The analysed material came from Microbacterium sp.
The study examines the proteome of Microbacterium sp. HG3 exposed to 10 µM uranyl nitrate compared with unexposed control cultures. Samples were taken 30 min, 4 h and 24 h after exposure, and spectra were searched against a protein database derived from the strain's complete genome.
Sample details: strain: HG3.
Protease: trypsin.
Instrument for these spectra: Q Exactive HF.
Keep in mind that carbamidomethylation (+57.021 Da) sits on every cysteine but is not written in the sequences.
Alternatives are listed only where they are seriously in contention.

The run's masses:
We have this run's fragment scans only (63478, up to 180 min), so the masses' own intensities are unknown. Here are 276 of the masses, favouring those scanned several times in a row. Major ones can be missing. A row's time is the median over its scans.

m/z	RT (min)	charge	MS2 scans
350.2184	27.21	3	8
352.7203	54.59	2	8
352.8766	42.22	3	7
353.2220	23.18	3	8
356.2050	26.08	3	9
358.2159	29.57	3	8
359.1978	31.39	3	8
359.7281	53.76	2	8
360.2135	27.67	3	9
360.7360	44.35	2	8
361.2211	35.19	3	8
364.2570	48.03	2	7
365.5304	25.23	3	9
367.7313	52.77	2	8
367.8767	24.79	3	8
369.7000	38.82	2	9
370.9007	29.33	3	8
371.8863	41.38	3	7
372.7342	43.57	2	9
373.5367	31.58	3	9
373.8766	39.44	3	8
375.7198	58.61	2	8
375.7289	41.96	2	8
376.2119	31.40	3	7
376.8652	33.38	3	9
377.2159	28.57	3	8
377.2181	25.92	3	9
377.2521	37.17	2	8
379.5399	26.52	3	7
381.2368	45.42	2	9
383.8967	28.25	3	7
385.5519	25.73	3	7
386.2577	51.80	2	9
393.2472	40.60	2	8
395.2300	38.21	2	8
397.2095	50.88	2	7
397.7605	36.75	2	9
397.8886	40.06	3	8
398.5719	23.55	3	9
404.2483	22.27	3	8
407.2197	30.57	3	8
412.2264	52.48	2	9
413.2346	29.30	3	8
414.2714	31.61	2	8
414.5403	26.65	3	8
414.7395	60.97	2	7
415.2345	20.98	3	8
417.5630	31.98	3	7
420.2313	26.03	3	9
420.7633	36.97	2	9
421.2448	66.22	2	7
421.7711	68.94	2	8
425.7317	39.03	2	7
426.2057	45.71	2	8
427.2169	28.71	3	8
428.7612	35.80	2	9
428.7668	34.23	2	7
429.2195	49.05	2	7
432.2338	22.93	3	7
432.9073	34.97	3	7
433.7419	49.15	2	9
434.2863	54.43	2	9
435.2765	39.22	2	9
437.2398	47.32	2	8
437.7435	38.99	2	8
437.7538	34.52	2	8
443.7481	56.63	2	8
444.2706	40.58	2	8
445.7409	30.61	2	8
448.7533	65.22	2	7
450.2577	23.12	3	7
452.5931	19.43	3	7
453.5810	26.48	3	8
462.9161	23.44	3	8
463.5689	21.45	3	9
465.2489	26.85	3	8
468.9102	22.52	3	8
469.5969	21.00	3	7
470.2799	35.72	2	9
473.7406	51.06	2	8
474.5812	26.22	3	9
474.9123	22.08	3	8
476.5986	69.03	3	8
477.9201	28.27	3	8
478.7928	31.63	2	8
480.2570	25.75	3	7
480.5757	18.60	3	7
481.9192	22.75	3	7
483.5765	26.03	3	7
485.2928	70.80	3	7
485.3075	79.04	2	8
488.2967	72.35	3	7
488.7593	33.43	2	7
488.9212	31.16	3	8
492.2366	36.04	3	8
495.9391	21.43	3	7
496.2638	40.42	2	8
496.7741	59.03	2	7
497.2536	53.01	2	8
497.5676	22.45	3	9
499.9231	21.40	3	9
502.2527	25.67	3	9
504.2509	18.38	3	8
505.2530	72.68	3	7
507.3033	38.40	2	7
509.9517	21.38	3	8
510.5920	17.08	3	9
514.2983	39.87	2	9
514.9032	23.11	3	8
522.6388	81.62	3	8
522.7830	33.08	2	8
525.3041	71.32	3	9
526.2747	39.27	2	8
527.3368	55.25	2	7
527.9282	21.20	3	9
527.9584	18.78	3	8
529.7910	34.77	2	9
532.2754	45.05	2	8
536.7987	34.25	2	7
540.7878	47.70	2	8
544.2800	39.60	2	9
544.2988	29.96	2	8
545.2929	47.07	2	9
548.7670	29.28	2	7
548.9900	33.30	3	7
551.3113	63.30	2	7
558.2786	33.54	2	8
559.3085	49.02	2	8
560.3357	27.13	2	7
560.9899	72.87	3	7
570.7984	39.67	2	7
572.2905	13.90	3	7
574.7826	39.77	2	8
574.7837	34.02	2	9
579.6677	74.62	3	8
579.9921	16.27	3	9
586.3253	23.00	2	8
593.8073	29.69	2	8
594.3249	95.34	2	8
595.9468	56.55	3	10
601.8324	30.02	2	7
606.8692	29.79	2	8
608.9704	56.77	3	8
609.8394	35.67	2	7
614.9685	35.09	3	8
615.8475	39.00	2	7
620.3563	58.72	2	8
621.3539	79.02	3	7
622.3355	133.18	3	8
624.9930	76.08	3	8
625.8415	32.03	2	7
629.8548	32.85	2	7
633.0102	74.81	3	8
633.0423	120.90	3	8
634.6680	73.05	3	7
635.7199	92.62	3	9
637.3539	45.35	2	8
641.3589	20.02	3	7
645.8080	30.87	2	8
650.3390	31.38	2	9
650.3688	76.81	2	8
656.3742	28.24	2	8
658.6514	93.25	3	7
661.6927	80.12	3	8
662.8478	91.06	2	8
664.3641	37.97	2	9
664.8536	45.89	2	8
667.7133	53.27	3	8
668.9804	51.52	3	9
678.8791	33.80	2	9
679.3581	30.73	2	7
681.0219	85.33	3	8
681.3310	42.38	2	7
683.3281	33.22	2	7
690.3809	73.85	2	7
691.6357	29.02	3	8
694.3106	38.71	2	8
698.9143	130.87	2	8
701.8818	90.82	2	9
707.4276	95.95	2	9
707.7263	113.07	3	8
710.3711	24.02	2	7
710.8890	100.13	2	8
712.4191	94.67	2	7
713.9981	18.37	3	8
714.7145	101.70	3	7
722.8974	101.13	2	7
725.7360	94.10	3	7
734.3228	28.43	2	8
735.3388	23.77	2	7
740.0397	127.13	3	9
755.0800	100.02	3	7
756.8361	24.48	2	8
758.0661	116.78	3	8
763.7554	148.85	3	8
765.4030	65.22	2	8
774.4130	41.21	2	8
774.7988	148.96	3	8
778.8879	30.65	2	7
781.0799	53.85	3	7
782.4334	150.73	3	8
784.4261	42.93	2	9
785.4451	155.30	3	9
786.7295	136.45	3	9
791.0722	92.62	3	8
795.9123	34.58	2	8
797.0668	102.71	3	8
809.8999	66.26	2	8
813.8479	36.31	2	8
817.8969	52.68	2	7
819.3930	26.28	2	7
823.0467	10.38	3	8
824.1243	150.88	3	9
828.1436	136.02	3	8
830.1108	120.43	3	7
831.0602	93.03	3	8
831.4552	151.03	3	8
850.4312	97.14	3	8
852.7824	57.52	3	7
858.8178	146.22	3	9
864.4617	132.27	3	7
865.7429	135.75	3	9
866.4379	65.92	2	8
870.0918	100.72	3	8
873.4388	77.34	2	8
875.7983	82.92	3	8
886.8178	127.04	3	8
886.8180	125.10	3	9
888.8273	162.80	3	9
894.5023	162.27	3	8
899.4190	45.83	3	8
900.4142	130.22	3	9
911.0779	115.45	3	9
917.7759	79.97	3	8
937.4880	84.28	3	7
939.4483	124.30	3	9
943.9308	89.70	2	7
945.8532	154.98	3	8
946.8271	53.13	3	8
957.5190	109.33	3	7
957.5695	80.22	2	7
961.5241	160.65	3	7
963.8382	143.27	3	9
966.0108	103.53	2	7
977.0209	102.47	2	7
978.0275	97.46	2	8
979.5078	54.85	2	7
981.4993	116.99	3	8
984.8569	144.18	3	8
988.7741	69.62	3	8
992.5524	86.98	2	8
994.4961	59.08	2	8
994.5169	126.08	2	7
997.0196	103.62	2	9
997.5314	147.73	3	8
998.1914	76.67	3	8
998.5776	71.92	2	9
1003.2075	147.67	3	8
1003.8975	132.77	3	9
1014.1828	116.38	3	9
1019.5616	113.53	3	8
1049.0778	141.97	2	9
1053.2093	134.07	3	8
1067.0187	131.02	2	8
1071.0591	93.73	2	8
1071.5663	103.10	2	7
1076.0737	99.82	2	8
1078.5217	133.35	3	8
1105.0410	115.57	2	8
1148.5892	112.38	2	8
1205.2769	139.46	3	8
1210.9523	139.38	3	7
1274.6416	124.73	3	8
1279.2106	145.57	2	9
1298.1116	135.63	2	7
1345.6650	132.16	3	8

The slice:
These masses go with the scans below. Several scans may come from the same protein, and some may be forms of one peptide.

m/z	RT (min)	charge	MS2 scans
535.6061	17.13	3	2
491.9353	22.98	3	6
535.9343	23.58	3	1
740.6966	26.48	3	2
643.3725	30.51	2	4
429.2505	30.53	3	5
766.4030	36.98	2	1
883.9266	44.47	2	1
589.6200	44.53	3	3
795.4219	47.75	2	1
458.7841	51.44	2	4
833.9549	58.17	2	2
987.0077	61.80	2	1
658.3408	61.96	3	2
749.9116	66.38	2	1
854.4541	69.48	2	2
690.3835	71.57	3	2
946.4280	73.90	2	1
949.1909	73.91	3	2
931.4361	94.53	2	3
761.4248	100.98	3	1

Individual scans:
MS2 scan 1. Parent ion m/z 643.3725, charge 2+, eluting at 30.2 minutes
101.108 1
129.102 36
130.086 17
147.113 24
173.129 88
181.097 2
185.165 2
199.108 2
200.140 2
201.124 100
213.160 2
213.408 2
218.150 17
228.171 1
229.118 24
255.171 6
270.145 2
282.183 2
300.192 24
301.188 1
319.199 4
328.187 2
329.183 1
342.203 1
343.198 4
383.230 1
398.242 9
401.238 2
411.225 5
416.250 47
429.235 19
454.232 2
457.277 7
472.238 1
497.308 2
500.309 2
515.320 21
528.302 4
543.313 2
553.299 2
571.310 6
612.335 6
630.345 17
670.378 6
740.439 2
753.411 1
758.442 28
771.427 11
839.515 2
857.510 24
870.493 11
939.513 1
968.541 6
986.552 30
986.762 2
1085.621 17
Peptide candidates: {"SLVEVKDVPTAK": "99%"}
Source protein: Transcription termination/antitermination protein NusG (nusG, A0AAJ5SHC6, Microbacterium maritypicum)
Ion assignments:
101.108 → immonium K
129.102 → y1-18
130.086 → y1-17
147.113 → y1
173.129 → a2
181.097 → int PT-18
185.165 → int LV-28
199.108 → int PT
200.140 → y2-18
201.124 → b2
213.160 → int LV
218.150 → y2
228.171 → int VK
229.118 → int VE
270.145 → int PTA
282.183 → b3-18
300.192 → b3
301.188 → y3-18
319.199 → y3
328.187 → int VEV
342.203 → int LVE
343.198 → int VKD
398.242 → y4-18
401.238 → a4
411.225 → b4-18
416.250 → y4
429.235 → b4
472.238 → int EVKD
497.308 → y5-18
500.309 → a5
515.320 → y5
528.302 → b5
543.313 → y10^2
612.335 → y6-18
630.345 → y6
753.411 → b7-18
758.442 → y7
771.427 → b7
857.510 → y8
870.493 → b8
968.541 → y9-18
986.552 → y9
1085.621 → y10

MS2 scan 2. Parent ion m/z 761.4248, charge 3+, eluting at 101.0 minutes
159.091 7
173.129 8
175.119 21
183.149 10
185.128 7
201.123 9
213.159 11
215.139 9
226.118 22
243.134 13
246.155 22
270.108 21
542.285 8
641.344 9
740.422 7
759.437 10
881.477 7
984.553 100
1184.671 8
Peptide candidates: {"IEEAVVVASSLTVPQVTALAER": "90%"}
Source protein: Cysteine protease (MLI01_16170, A0A4Y4B7M9, Microbacterium maritypicum)
Ion assignments:
173.129 → int SL-28
175.119 → y1
185.128 → int AL
201.123 → int SL
215.139 → a2
226.118 → int PQ
243.134 → b2
542.285 → b5
641.344 → b6
740.422 → b7
759.437 → y7
984.553 → y9
1184.671 → y11

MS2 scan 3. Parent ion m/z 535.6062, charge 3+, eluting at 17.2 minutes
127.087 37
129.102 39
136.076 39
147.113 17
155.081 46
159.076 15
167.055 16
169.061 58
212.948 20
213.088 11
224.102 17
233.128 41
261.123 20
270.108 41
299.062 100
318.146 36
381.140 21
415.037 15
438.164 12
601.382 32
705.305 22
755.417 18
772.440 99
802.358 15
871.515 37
Peptide candidates: {"EGTEGPYVGNGGAIRK": "90%"}
Source protein: 3-isopropylmalate dehydrogenase (NMQ05_10030, A0ACD4B1X5, Microbacterium maritypicum)
Ion assignments:
127.087 → int GP-28
129.102 → y1-18
136.076 → immonium Y
147.113 → y1
155.081 → int GP
159.076 → a2
169.061 → b2-18
233.128 → int PY-28
261.123 → int PY
270.108 → b3-18
318.146 → int GPY
601.382 → y6
755.417 → y8-17
772.440 → y8
871.515 → y9

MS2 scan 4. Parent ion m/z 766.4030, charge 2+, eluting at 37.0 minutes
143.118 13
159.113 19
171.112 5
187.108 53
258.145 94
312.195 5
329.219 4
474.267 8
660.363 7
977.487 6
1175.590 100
Peptide candidates: {"SVAVPTTTDSVPTTR": "90%"}
Ion assignments:
143.118 → int VA-28
159.113 → a2
171.112 → int VA
187.108 → b2
258.145 → b3
474.267 → y4
660.363 → y6
977.487 → y9
1175.590 → y11

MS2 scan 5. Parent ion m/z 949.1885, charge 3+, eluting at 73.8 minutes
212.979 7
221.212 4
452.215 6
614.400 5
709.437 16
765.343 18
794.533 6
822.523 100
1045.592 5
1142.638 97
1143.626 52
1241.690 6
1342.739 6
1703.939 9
Peptide candidates: {"RLPLASALPPEQTETVPGMKDNVLLR": "90%"}
Ion assignments:
452.215 → int PPEQ
614.400 → y5
709.437 → b7
822.523 → b8
1045.592 → y9
1142.638 → y10
1342.739 → y12
1703.939 → b16

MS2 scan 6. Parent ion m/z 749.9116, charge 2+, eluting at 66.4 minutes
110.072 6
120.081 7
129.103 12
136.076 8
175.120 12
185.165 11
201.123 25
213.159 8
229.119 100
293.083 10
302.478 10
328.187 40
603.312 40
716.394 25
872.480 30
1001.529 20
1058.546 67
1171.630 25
Peptide candidates: {"VEVLGEGVIPETTR": "75%", "VEVLGEGVLPETTR": "25%"}
Source protein: Ribosomal RNA small subunit methyltransferase G (rsmG, A0AAD3ZXN4, Microbacterium maritypicum)
Ion assignments for the leading candidate:
175.120 → y1
185.165 → int VL-28
201.123 → a2
213.159 → int VL
229.119 → b2
328.187 → b3
603.312 → y5
716.394 → y6
872.480 → y8
1001.529 → y9
1058.546 → y10
1171.630 → y11

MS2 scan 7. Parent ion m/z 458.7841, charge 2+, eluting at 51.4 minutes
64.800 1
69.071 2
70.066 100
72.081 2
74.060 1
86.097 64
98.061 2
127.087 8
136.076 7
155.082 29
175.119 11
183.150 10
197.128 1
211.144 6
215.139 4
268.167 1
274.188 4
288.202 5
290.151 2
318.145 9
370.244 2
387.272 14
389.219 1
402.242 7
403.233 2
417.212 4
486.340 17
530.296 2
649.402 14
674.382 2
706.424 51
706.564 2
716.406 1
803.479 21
Peptide candidates: {"IPGYVLVR": "99%"}
Source protein: Transcription termination/antitermination protein NusG (nusG, A0AAJ5SHC6, Microbacterium maritypicum)
Ion assignments:
70.066 → immonium P
72.081 → immonium V
86.097 → immonium L/I
127.087 → int PG-28
136.076 → immonium Y
155.082 → int PG
175.119 → y1
183.150 → a2
211.144 → b2
268.167 → b3
274.188 → y2
318.145 → int PGY
370.244 → y3-17
387.272 → y3
402.242 → y7^2
417.212 → int PGYV
486.340 → y4
530.296 → b5
649.402 → y5
706.424 → y6
803.479 → y7

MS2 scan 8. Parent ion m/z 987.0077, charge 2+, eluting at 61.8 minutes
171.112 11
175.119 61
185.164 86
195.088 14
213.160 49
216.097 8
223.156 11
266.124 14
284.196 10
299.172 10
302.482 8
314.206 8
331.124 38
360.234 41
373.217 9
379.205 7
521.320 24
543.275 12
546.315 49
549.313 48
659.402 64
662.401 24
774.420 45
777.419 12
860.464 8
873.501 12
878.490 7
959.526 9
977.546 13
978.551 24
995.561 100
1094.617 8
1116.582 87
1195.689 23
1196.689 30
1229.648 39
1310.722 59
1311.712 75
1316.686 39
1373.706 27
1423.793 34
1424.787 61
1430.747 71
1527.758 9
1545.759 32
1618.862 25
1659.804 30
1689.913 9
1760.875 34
Peptide candidates: {"VITNDGGSIENVDIWGKR": "99%"}
Ion assignments:
175.119 → y1
185.164 → a2
213.160 → b2
216.097 → int TN
314.206 → b3
331.124 → int TND
360.234 → y3
543.275 → b5
546.315 → y4
659.402 → y5
774.420 → y6
873.501 → y7
1116.582 → y9
1229.648 → y10
1316.686 → y11
1373.706 → y12
1430.747 → y13
1527.758 → y14-18
1545.759 → y14
1659.804 → y15
1760.875 → y16
Probable co-eluting peptide: VAIAGHIDTVPINANLPTR (2+, m/z 986.55): b2 171.112, b3 284.196, y3 373.217, b6 549.313, b7 662.401, b8 777.419, y9 995.561, y13 1423.793

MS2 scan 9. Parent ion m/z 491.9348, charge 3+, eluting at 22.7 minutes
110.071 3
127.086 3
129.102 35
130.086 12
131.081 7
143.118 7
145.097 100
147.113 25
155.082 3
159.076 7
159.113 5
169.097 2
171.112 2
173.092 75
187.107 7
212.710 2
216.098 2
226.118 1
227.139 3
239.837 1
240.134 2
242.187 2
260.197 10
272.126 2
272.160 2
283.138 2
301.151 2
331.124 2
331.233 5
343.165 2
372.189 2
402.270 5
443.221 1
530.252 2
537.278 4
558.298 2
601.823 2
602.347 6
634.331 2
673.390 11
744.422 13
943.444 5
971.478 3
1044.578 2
Peptide candidates: {"TAVSAGDKAAAEAALK": "99%"}
Source protein: Small ribosomal subunit protein bS20 (rpsT, A0A4Y4B5S7, Microbacterium maritypicum)
Ion assignments:
129.102 → y1-18
130.086 → y1-17
131.081 → int SA-28
143.118 → int AV-28
145.097 → a2
147.113 → y1
155.082 → b2-18
159.076 → int SA
159.113 → int VS-28
169.097 → int VS-18
171.112 → int AV
173.092 → b2
187.107 → int VS
216.098 → int SAG
242.187 → y2-18
260.197 → y2
272.126 → int AAE
272.160 → b3
301.151 → int GDK
331.124 → int SAGD
331.233 → y3
372.189 → int AGDK
402.270 → y4
558.298 → y12^2
601.823 → y13^2
602.347 → y6
673.390 → y7
744.422 → y8
1044.578 → y11

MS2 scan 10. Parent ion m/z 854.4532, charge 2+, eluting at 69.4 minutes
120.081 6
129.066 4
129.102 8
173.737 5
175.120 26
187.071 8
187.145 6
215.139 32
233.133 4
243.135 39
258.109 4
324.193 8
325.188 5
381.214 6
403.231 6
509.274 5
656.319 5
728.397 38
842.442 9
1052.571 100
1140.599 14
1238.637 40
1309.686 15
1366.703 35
Peptide candidates: {"ELVGAGEPLNPEVIDR": "99%"}
Source protein: AMP-binding protein (F6W70_00250, A0AAD3ZYF5, Microbacterium maritypicum)
Ion assignments:
129.066 → int GA
175.120 → y1
187.071 → int GE
215.139 → a2
243.135 → b2
258.109 → int AGE
324.193 → b3-18
325.188 → int PLN
381.214 → b4-18
403.231 → y3
509.274 → b6-18
656.319 → b7
728.397 → y6
842.442 → y7
1052.571 → y9
1238.637 → y11
1309.686 → y12
1366.703 → y13

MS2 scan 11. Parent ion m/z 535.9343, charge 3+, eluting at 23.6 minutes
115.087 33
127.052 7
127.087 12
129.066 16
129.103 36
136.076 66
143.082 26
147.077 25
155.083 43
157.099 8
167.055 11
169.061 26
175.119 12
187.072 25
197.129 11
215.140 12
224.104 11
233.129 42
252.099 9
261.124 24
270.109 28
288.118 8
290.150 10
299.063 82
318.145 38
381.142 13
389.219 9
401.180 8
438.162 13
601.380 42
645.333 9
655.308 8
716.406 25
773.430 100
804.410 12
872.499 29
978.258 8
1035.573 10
Against scan 3, this peptide measures about 0.98 Da heavier. Shared peaks include that scan's y6. Moved by the same mass: that scan's y8 to 773.430, y9 to 872.499.
Peptide candidates: {"EGTEGPYVGN[+0.9840]GGAIRK": "90%"}
Source protein: 3-isopropylmalate dehydrogenase (NMQ05_10030, A0ACD4B1X5, Microbacterium maritypicum)
Ion assignments:
129.103 → y1-18
136.076 → immonium Y
169.061 → b2-18
187.072 → b2
270.109 → b3-18
288.118 → b3
318.145 → int GPY
601.380 → y6
716.406 → y7
773.430 → y8
872.499 → y9
1035.573 → y10

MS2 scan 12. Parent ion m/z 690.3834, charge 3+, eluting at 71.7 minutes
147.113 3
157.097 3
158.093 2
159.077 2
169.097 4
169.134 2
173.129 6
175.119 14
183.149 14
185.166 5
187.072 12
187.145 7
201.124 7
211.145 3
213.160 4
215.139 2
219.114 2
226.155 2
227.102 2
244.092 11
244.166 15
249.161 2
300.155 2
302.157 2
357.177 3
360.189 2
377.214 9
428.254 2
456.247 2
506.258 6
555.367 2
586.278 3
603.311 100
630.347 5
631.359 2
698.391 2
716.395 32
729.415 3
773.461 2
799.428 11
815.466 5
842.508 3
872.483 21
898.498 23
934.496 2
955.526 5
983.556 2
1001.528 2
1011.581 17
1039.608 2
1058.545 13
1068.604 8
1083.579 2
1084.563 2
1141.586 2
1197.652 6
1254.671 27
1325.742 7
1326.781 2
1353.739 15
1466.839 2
Peptide candidates: {"LSDVRVEVLGEGVIPETTR": "65%", "LSDVRVEVLGEGVLPETTR": "25%"}
Source protein: Ribosomal RNA small subunit methyltransferase G (rsmG, A0AAD3ZXN4, Microbacterium maritypicum)
Ion assignments for the leading candidate:
157.097 → int GV
158.093 → y1-17
159.077 → int GE-28
173.129 → a2
175.119 → y1
183.149 → int IP-28
185.166 → int VL-28
187.072 → int GE
201.124 → b2
211.145 → int IP
213.160 → int VL
227.102 → int PE
244.092 → int GEG
300.155 → int LGE
302.157 → y5^2
357.177 → int LGEG
360.189 → y3-17
377.214 → y3
506.258 → y4
586.278 → y5-17
603.311 → y5
698.391 → y6-18
716.395 → y6
799.428 → b7
815.466 → y7
872.483 → y8
898.498 → b8
1001.528 → y9
1011.581 → b9
1058.545 → y10
1068.604 → b10
1197.652 → b11
1254.671 → b12
1325.742 → a13
1353.739 → b13
1466.839 → b14

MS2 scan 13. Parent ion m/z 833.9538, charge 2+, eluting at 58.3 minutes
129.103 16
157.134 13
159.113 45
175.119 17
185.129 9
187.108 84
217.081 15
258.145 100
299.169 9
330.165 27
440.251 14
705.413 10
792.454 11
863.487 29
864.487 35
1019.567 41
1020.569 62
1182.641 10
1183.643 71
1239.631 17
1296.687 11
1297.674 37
Peptide candidates: {"SVALNYGVASGVTTTVK": "99%"}
Ion assignments:
129.103 → y1-18
157.134 → int AL-28
159.113 → a2
185.129 → int AL
187.108 → b2
258.145 → b3
705.413 → y7
792.454 → y8
863.487 → y9
1019.567 → y11
1182.641 → y12
1296.687 → y13

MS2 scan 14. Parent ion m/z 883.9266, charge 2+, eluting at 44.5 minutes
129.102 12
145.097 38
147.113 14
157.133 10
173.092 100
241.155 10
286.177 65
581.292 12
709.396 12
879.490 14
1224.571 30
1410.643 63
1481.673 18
Peptide candidates: {"TALAGEDDDAVKTAFDK": "95%"}
Ion assignments:
129.102 → y1-18
145.097 → a2
147.113 → y1
173.092 → b2
286.177 → b3
581.292 → y5
709.396 → y6
879.490 → y8
1224.571 → y11
1410.643 → y13
1481.673 → y14

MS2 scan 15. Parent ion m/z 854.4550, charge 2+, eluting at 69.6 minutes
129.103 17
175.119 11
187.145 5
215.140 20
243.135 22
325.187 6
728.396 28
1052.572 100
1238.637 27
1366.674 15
Same precursor as scan 10 and at about the same time. Recurring here: scan 10's b2, y1, y6, y9 and y11.
Peptide candidates: {"ELVGAGEPLNPEVIDR": "90%"}
Source protein: AMP-binding protein (F6W70_00250, A0AAD3ZYF5, Microbacterium maritypicum)
Ion assignments:
175.119 → y1
215.140 → a2
243.135 → b2
325.187 → int PLN
728.396 → y6
1052.572 → y9
1238.637 → y11

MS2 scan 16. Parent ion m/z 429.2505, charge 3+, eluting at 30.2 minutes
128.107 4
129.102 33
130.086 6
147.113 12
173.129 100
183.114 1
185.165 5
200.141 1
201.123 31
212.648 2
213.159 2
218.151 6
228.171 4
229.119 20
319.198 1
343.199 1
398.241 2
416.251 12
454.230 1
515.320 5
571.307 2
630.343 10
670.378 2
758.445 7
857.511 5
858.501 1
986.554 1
The same neutral mass as scan 1, at another charge and at about the same time. The peaks in common include scan 1's y2, y3, y4, y5, y6, y7, y8 and y9.
Peptide candidates: {"SLVEVKDVPTAK": "99%"}
Source protein: Transcription termination/antitermination protein NusG (nusG, A0AAJ5SHC6, Microbacterium maritypicum)
Ion assignments:
129.102 → y1-18
130.086 → y1-17
147.113 → y1
173.129 → a2
183.114 → b2-18
185.165 → int LV-28
200.141 → y2-18
201.123 → b2
213.159 → int LV
218.151 → y2
228.171 → int VK
229.119 → int VE
319.198 → y3
343.199 → int VKD
398.241 → y4-18
416.251 → y4
515.320 → y5
630.343 → y6
758.445 → y7
857.511 → y8
986.554 → y9

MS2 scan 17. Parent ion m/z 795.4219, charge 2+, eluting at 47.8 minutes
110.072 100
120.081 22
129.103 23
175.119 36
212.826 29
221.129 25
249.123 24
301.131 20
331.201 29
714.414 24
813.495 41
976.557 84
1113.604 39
Peptide candidates: {"FTLDHYVNLRPSK": "90%"}
Source protein: 3-isopropylmalate dehydrogenase (NMQ05_10030, A0ACD4B1X5, Microbacterium maritypicum)
Ion assignments:
110.072 → immonium H
120.081 → immonium F
129.103 → y1-18
221.129 → a2
249.123 → b2
301.131 → int HY
331.201 → y3
714.414 → y6
813.495 → y7
976.557 → y8
1113.604 → y9

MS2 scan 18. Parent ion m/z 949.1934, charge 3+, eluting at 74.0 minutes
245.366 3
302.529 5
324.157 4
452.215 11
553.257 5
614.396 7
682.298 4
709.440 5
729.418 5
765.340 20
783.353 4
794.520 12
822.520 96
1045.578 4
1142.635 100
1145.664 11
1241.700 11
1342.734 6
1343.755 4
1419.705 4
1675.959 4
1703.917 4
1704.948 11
The same precursor as scan 5 and at about the same time. Shared peaks include scan 5's b7, b8, b16, y5, y9, y10 and y12.
Peptide candidates: {"RLPLASALPPEQTETVPGMKDNVLLR": "90%"}
Ion assignments:
324.157 → int PPE
452.215 → int PPEQ
553.257 → int PPEQT
614.396 → y5
682.298 → int PPEQTE
709.440 → b7
729.418 → y6
794.520 → a8
822.520 → b8
1045.578 → y9
1142.635 → y10
1145.664 → b11
1241.700 → y11
1342.734 → y12
1703.917 → b16

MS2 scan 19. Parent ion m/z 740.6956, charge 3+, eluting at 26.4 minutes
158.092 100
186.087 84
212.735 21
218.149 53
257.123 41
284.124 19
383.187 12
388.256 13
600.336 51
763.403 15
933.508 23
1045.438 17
Peptide candidates: {"NAAEVCREDGGKGLYPDAVAK": "90%"}
Ion assignments:
158.092 → a2
186.087 → b2
218.149 → y2
257.123 → b3
284.124 → int PDA
388.256 → y4
600.336 → y6
763.403 → y7
933.508 → y9
1045.438 → b9

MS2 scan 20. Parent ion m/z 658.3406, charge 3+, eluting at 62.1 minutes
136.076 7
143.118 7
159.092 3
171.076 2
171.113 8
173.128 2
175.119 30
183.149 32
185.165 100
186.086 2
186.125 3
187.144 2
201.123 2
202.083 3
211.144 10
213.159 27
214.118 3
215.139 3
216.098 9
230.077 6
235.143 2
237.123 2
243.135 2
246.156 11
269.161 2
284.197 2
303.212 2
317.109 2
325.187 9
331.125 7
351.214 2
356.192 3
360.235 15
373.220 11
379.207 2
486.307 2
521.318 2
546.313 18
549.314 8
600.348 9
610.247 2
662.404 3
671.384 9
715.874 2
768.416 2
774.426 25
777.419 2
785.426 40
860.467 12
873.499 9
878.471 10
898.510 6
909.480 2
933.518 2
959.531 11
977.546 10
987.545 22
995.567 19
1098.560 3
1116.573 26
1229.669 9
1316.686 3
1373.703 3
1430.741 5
The same neutral mass as scan 8, at another charge and at about the same time. Recurring here: scan 8's y4, y6, y7, y9, y10, y11, y12 and y13.
Peptide candidates: {"VITNDGGSIENVDIWGKR": "99%"}
Ion assignments:
159.092 → immonium W
173.128 → int SI-28
175.119 → y1
185.165 → a2
186.125 → int GK
187.144 → int IT-28
201.123 → int SI
202.083 → int GGS
213.159 → b2
214.118 → int NV
215.139 → int IT
216.098 → int TN
230.077 → int ND
243.135 → int IE
303.212 → y2
317.109 → int DGGS
331.125 → int TND
360.235 → y3
379.207 → y6-17^2
546.313 → y4
715.874 → y13^2
774.426 → y6
873.499 → y7
987.545 → y8
1098.560 → y9-18
1116.573 → y9
1229.669 → y10
1316.686 → y11
1373.703 → y12
1430.741 → y13
Probable co-eluting peptide: VAIAGHIDTVPINANLPTR (3+, m/z 658.04): b2 171.113, b3 284.197, y3 373.220, y4 486.307, b6 549.314, y5 600.348, y6 671.384, y7 785.426, b9 878.471, y8 898.510, b10 977.546, y9 995.567

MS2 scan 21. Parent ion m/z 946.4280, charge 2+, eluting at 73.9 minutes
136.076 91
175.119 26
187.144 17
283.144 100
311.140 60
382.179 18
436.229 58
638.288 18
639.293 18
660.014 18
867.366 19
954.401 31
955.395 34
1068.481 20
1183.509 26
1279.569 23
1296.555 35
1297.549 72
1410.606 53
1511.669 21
Peptide candidates: {"FYATINDLSNDSDGGFR": "99%"}
Ion assignments:
136.076 → immonium Y
175.119 → y1
283.144 → a2
311.140 → b2
382.179 → b3
436.229 → y4
638.288 → y6
867.366 → y8
954.401 → y9
1296.555 → y12

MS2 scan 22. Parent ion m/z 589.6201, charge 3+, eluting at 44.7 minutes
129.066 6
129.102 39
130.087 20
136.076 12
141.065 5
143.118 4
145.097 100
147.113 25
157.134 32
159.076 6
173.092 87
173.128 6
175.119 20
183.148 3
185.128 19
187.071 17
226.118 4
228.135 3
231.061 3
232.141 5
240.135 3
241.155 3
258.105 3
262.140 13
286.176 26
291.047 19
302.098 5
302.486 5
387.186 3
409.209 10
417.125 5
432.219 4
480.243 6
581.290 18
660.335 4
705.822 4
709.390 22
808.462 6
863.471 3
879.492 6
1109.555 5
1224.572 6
The same neutral mass as scan 14, at another charge and at about the same time. The peaks in common include that scan's b2, b3, y1, y5, y6, y8 and y11.
Peptide candidates: {"TALAGEDDDAVKTAFDK": "98%"}
Ion assignments:
129.066 → int AG
129.102 → y1-18
130.087 → y1-17
145.097 → a2
147.113 → y1
157.134 → int AL-28
159.076 → int GE-28
173.092 → b2
185.128 → int AL
187.071 → int GE
231.061 → int DD
262.140 → y2
286.176 → b3
302.098 → int GED
409.209 → y3
417.125 → int GEDD
480.243 → y4
581.290 → y5
705.822 → y13^2
709.390 → y6
808.462 → y7
879.492 → y8
1109.555 → y10
1224.572 → y11

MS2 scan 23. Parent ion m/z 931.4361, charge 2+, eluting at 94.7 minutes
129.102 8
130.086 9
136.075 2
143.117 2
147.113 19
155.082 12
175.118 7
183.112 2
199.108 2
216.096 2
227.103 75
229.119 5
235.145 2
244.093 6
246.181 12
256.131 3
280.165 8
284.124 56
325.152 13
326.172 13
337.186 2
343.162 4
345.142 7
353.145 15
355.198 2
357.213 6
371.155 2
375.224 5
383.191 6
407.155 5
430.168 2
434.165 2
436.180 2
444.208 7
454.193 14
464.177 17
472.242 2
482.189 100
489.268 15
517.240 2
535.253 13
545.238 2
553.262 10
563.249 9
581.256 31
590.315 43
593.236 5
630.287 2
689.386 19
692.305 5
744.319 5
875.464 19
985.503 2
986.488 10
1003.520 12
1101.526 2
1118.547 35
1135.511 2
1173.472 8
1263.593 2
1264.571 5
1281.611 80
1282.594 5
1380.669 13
Peptide candidates: {"[-17.0265]-QSGPEVYDQWVTNEVK": "99%"}
Ion assignments:
129.102 → y1-18
130.086 → y1-17
136.075 → immonium Y
147.113 → y1
155.082 → int GP
199.108 → int PE-28
216.096 → int TN
227.103 → int PE
229.119 → int EV
244.093 → int DQ
246.181 → y2
284.124 → int GPE
325.152 → a4
326.172 → int PEV
343.162 → int NEV
345.142 → int TNE
353.145 → b4
357.213 → y3-18
371.155 → int SGPE
375.224 → y3
383.191 → int GPEV
407.155 → int YDQ
444.208 → int VTNE
454.193 → a5
464.177 → b5-18
472.242 → y4-17
482.189 → b5
489.268 → y4
553.262 → a6
563.249 → b6-18
581.256 → b6
590.315 → y5
593.236 → int YDQW
689.386 → y6
744.319 → b7
875.464 → y7
985.503 → y8-18
986.488 → y8-17
1003.520 → y8
1101.526 → y9-17
1118.547 → y9
1263.593 → y10-18
1281.611 → y10
1380.669 → y11

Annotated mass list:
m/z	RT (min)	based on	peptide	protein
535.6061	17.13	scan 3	EGTEGPYVGNGGAIRK	3-isopropylmalate dehydrogenase (A0ACD4B1X5)
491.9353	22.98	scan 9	TAVSAGDKAAAEAALK	rpsT
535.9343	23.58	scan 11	EGTEGPYVGN[+0.9840]GGAIRK	3-isopropylmalate dehydrogenase (A0ACD4B1X5)
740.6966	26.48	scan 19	NAAEVCREDGGKGLYPDAVAK	-
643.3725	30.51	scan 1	SLVEVKDVPTAK	nusG
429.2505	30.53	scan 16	SLVEVKDVPTAK	nusG
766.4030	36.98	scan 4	SVAVPTTTDSVPTTR	-
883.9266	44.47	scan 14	TALAGEDDDAVKTAFDK	-
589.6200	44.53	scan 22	TALAGEDDDAVKTAFDK	-
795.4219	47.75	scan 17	FTLDHYVNLRPSK	3-isopropylmalate dehydrogenase (A0ACD4B1X5)
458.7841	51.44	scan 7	IPGYVLVR	nusG
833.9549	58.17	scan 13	SVALNYGVASGVTTTVK	-
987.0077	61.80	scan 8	VITNDGGSIENVDIWGKR	-
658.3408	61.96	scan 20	VITNDGGSIENVDIWGKR	-
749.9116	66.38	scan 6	VEVLGEGVIPETTR (I or L uncertain)	rsmG
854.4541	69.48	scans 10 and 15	ELVGAGEPLNPEVIDR	AMP-binding protein (A0AAD3ZYF5)
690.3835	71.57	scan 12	LSDVRVEVLGEGVIPETTR (I or L uncertain)	rsmG
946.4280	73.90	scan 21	FYATINDLSNDSDGGFR	-
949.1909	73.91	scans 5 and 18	RLPLASALPPEQTETVPGMKDNVLLR	-
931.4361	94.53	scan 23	[-17.0265]-QSGPEVYDQWVTNEVK	-
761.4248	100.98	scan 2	IEEAVVVASSLTVPQVTALAER	Cysteine protease (A0A4Y4B7M9)

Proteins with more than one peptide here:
- Scans 1, 7 and 16: 2 peptides of Transcription termination/antitermination protein NusG (nusG, A0AAJ5SHC6, Microbacterium maritypicum). These scans cover residues 214-221 and 262-273 of its 347 residues.
- Scans 3, 11 and 17: 2 peptides of 3-isopropylmalate dehydrogenase (NMQ05_10030, A0ACD4B1X5, Microbacterium maritypicum). These scans cover residues 100-112 and 134-149 of its 347 residues.
- Scans 6 and 12: 2 peptides of Ribosomal RNA small subunit methyltransferase G (rsmG, A0AAD3ZXN4, Microbacterium maritypicum). These scans cover residues 182-200 of its 207 residues.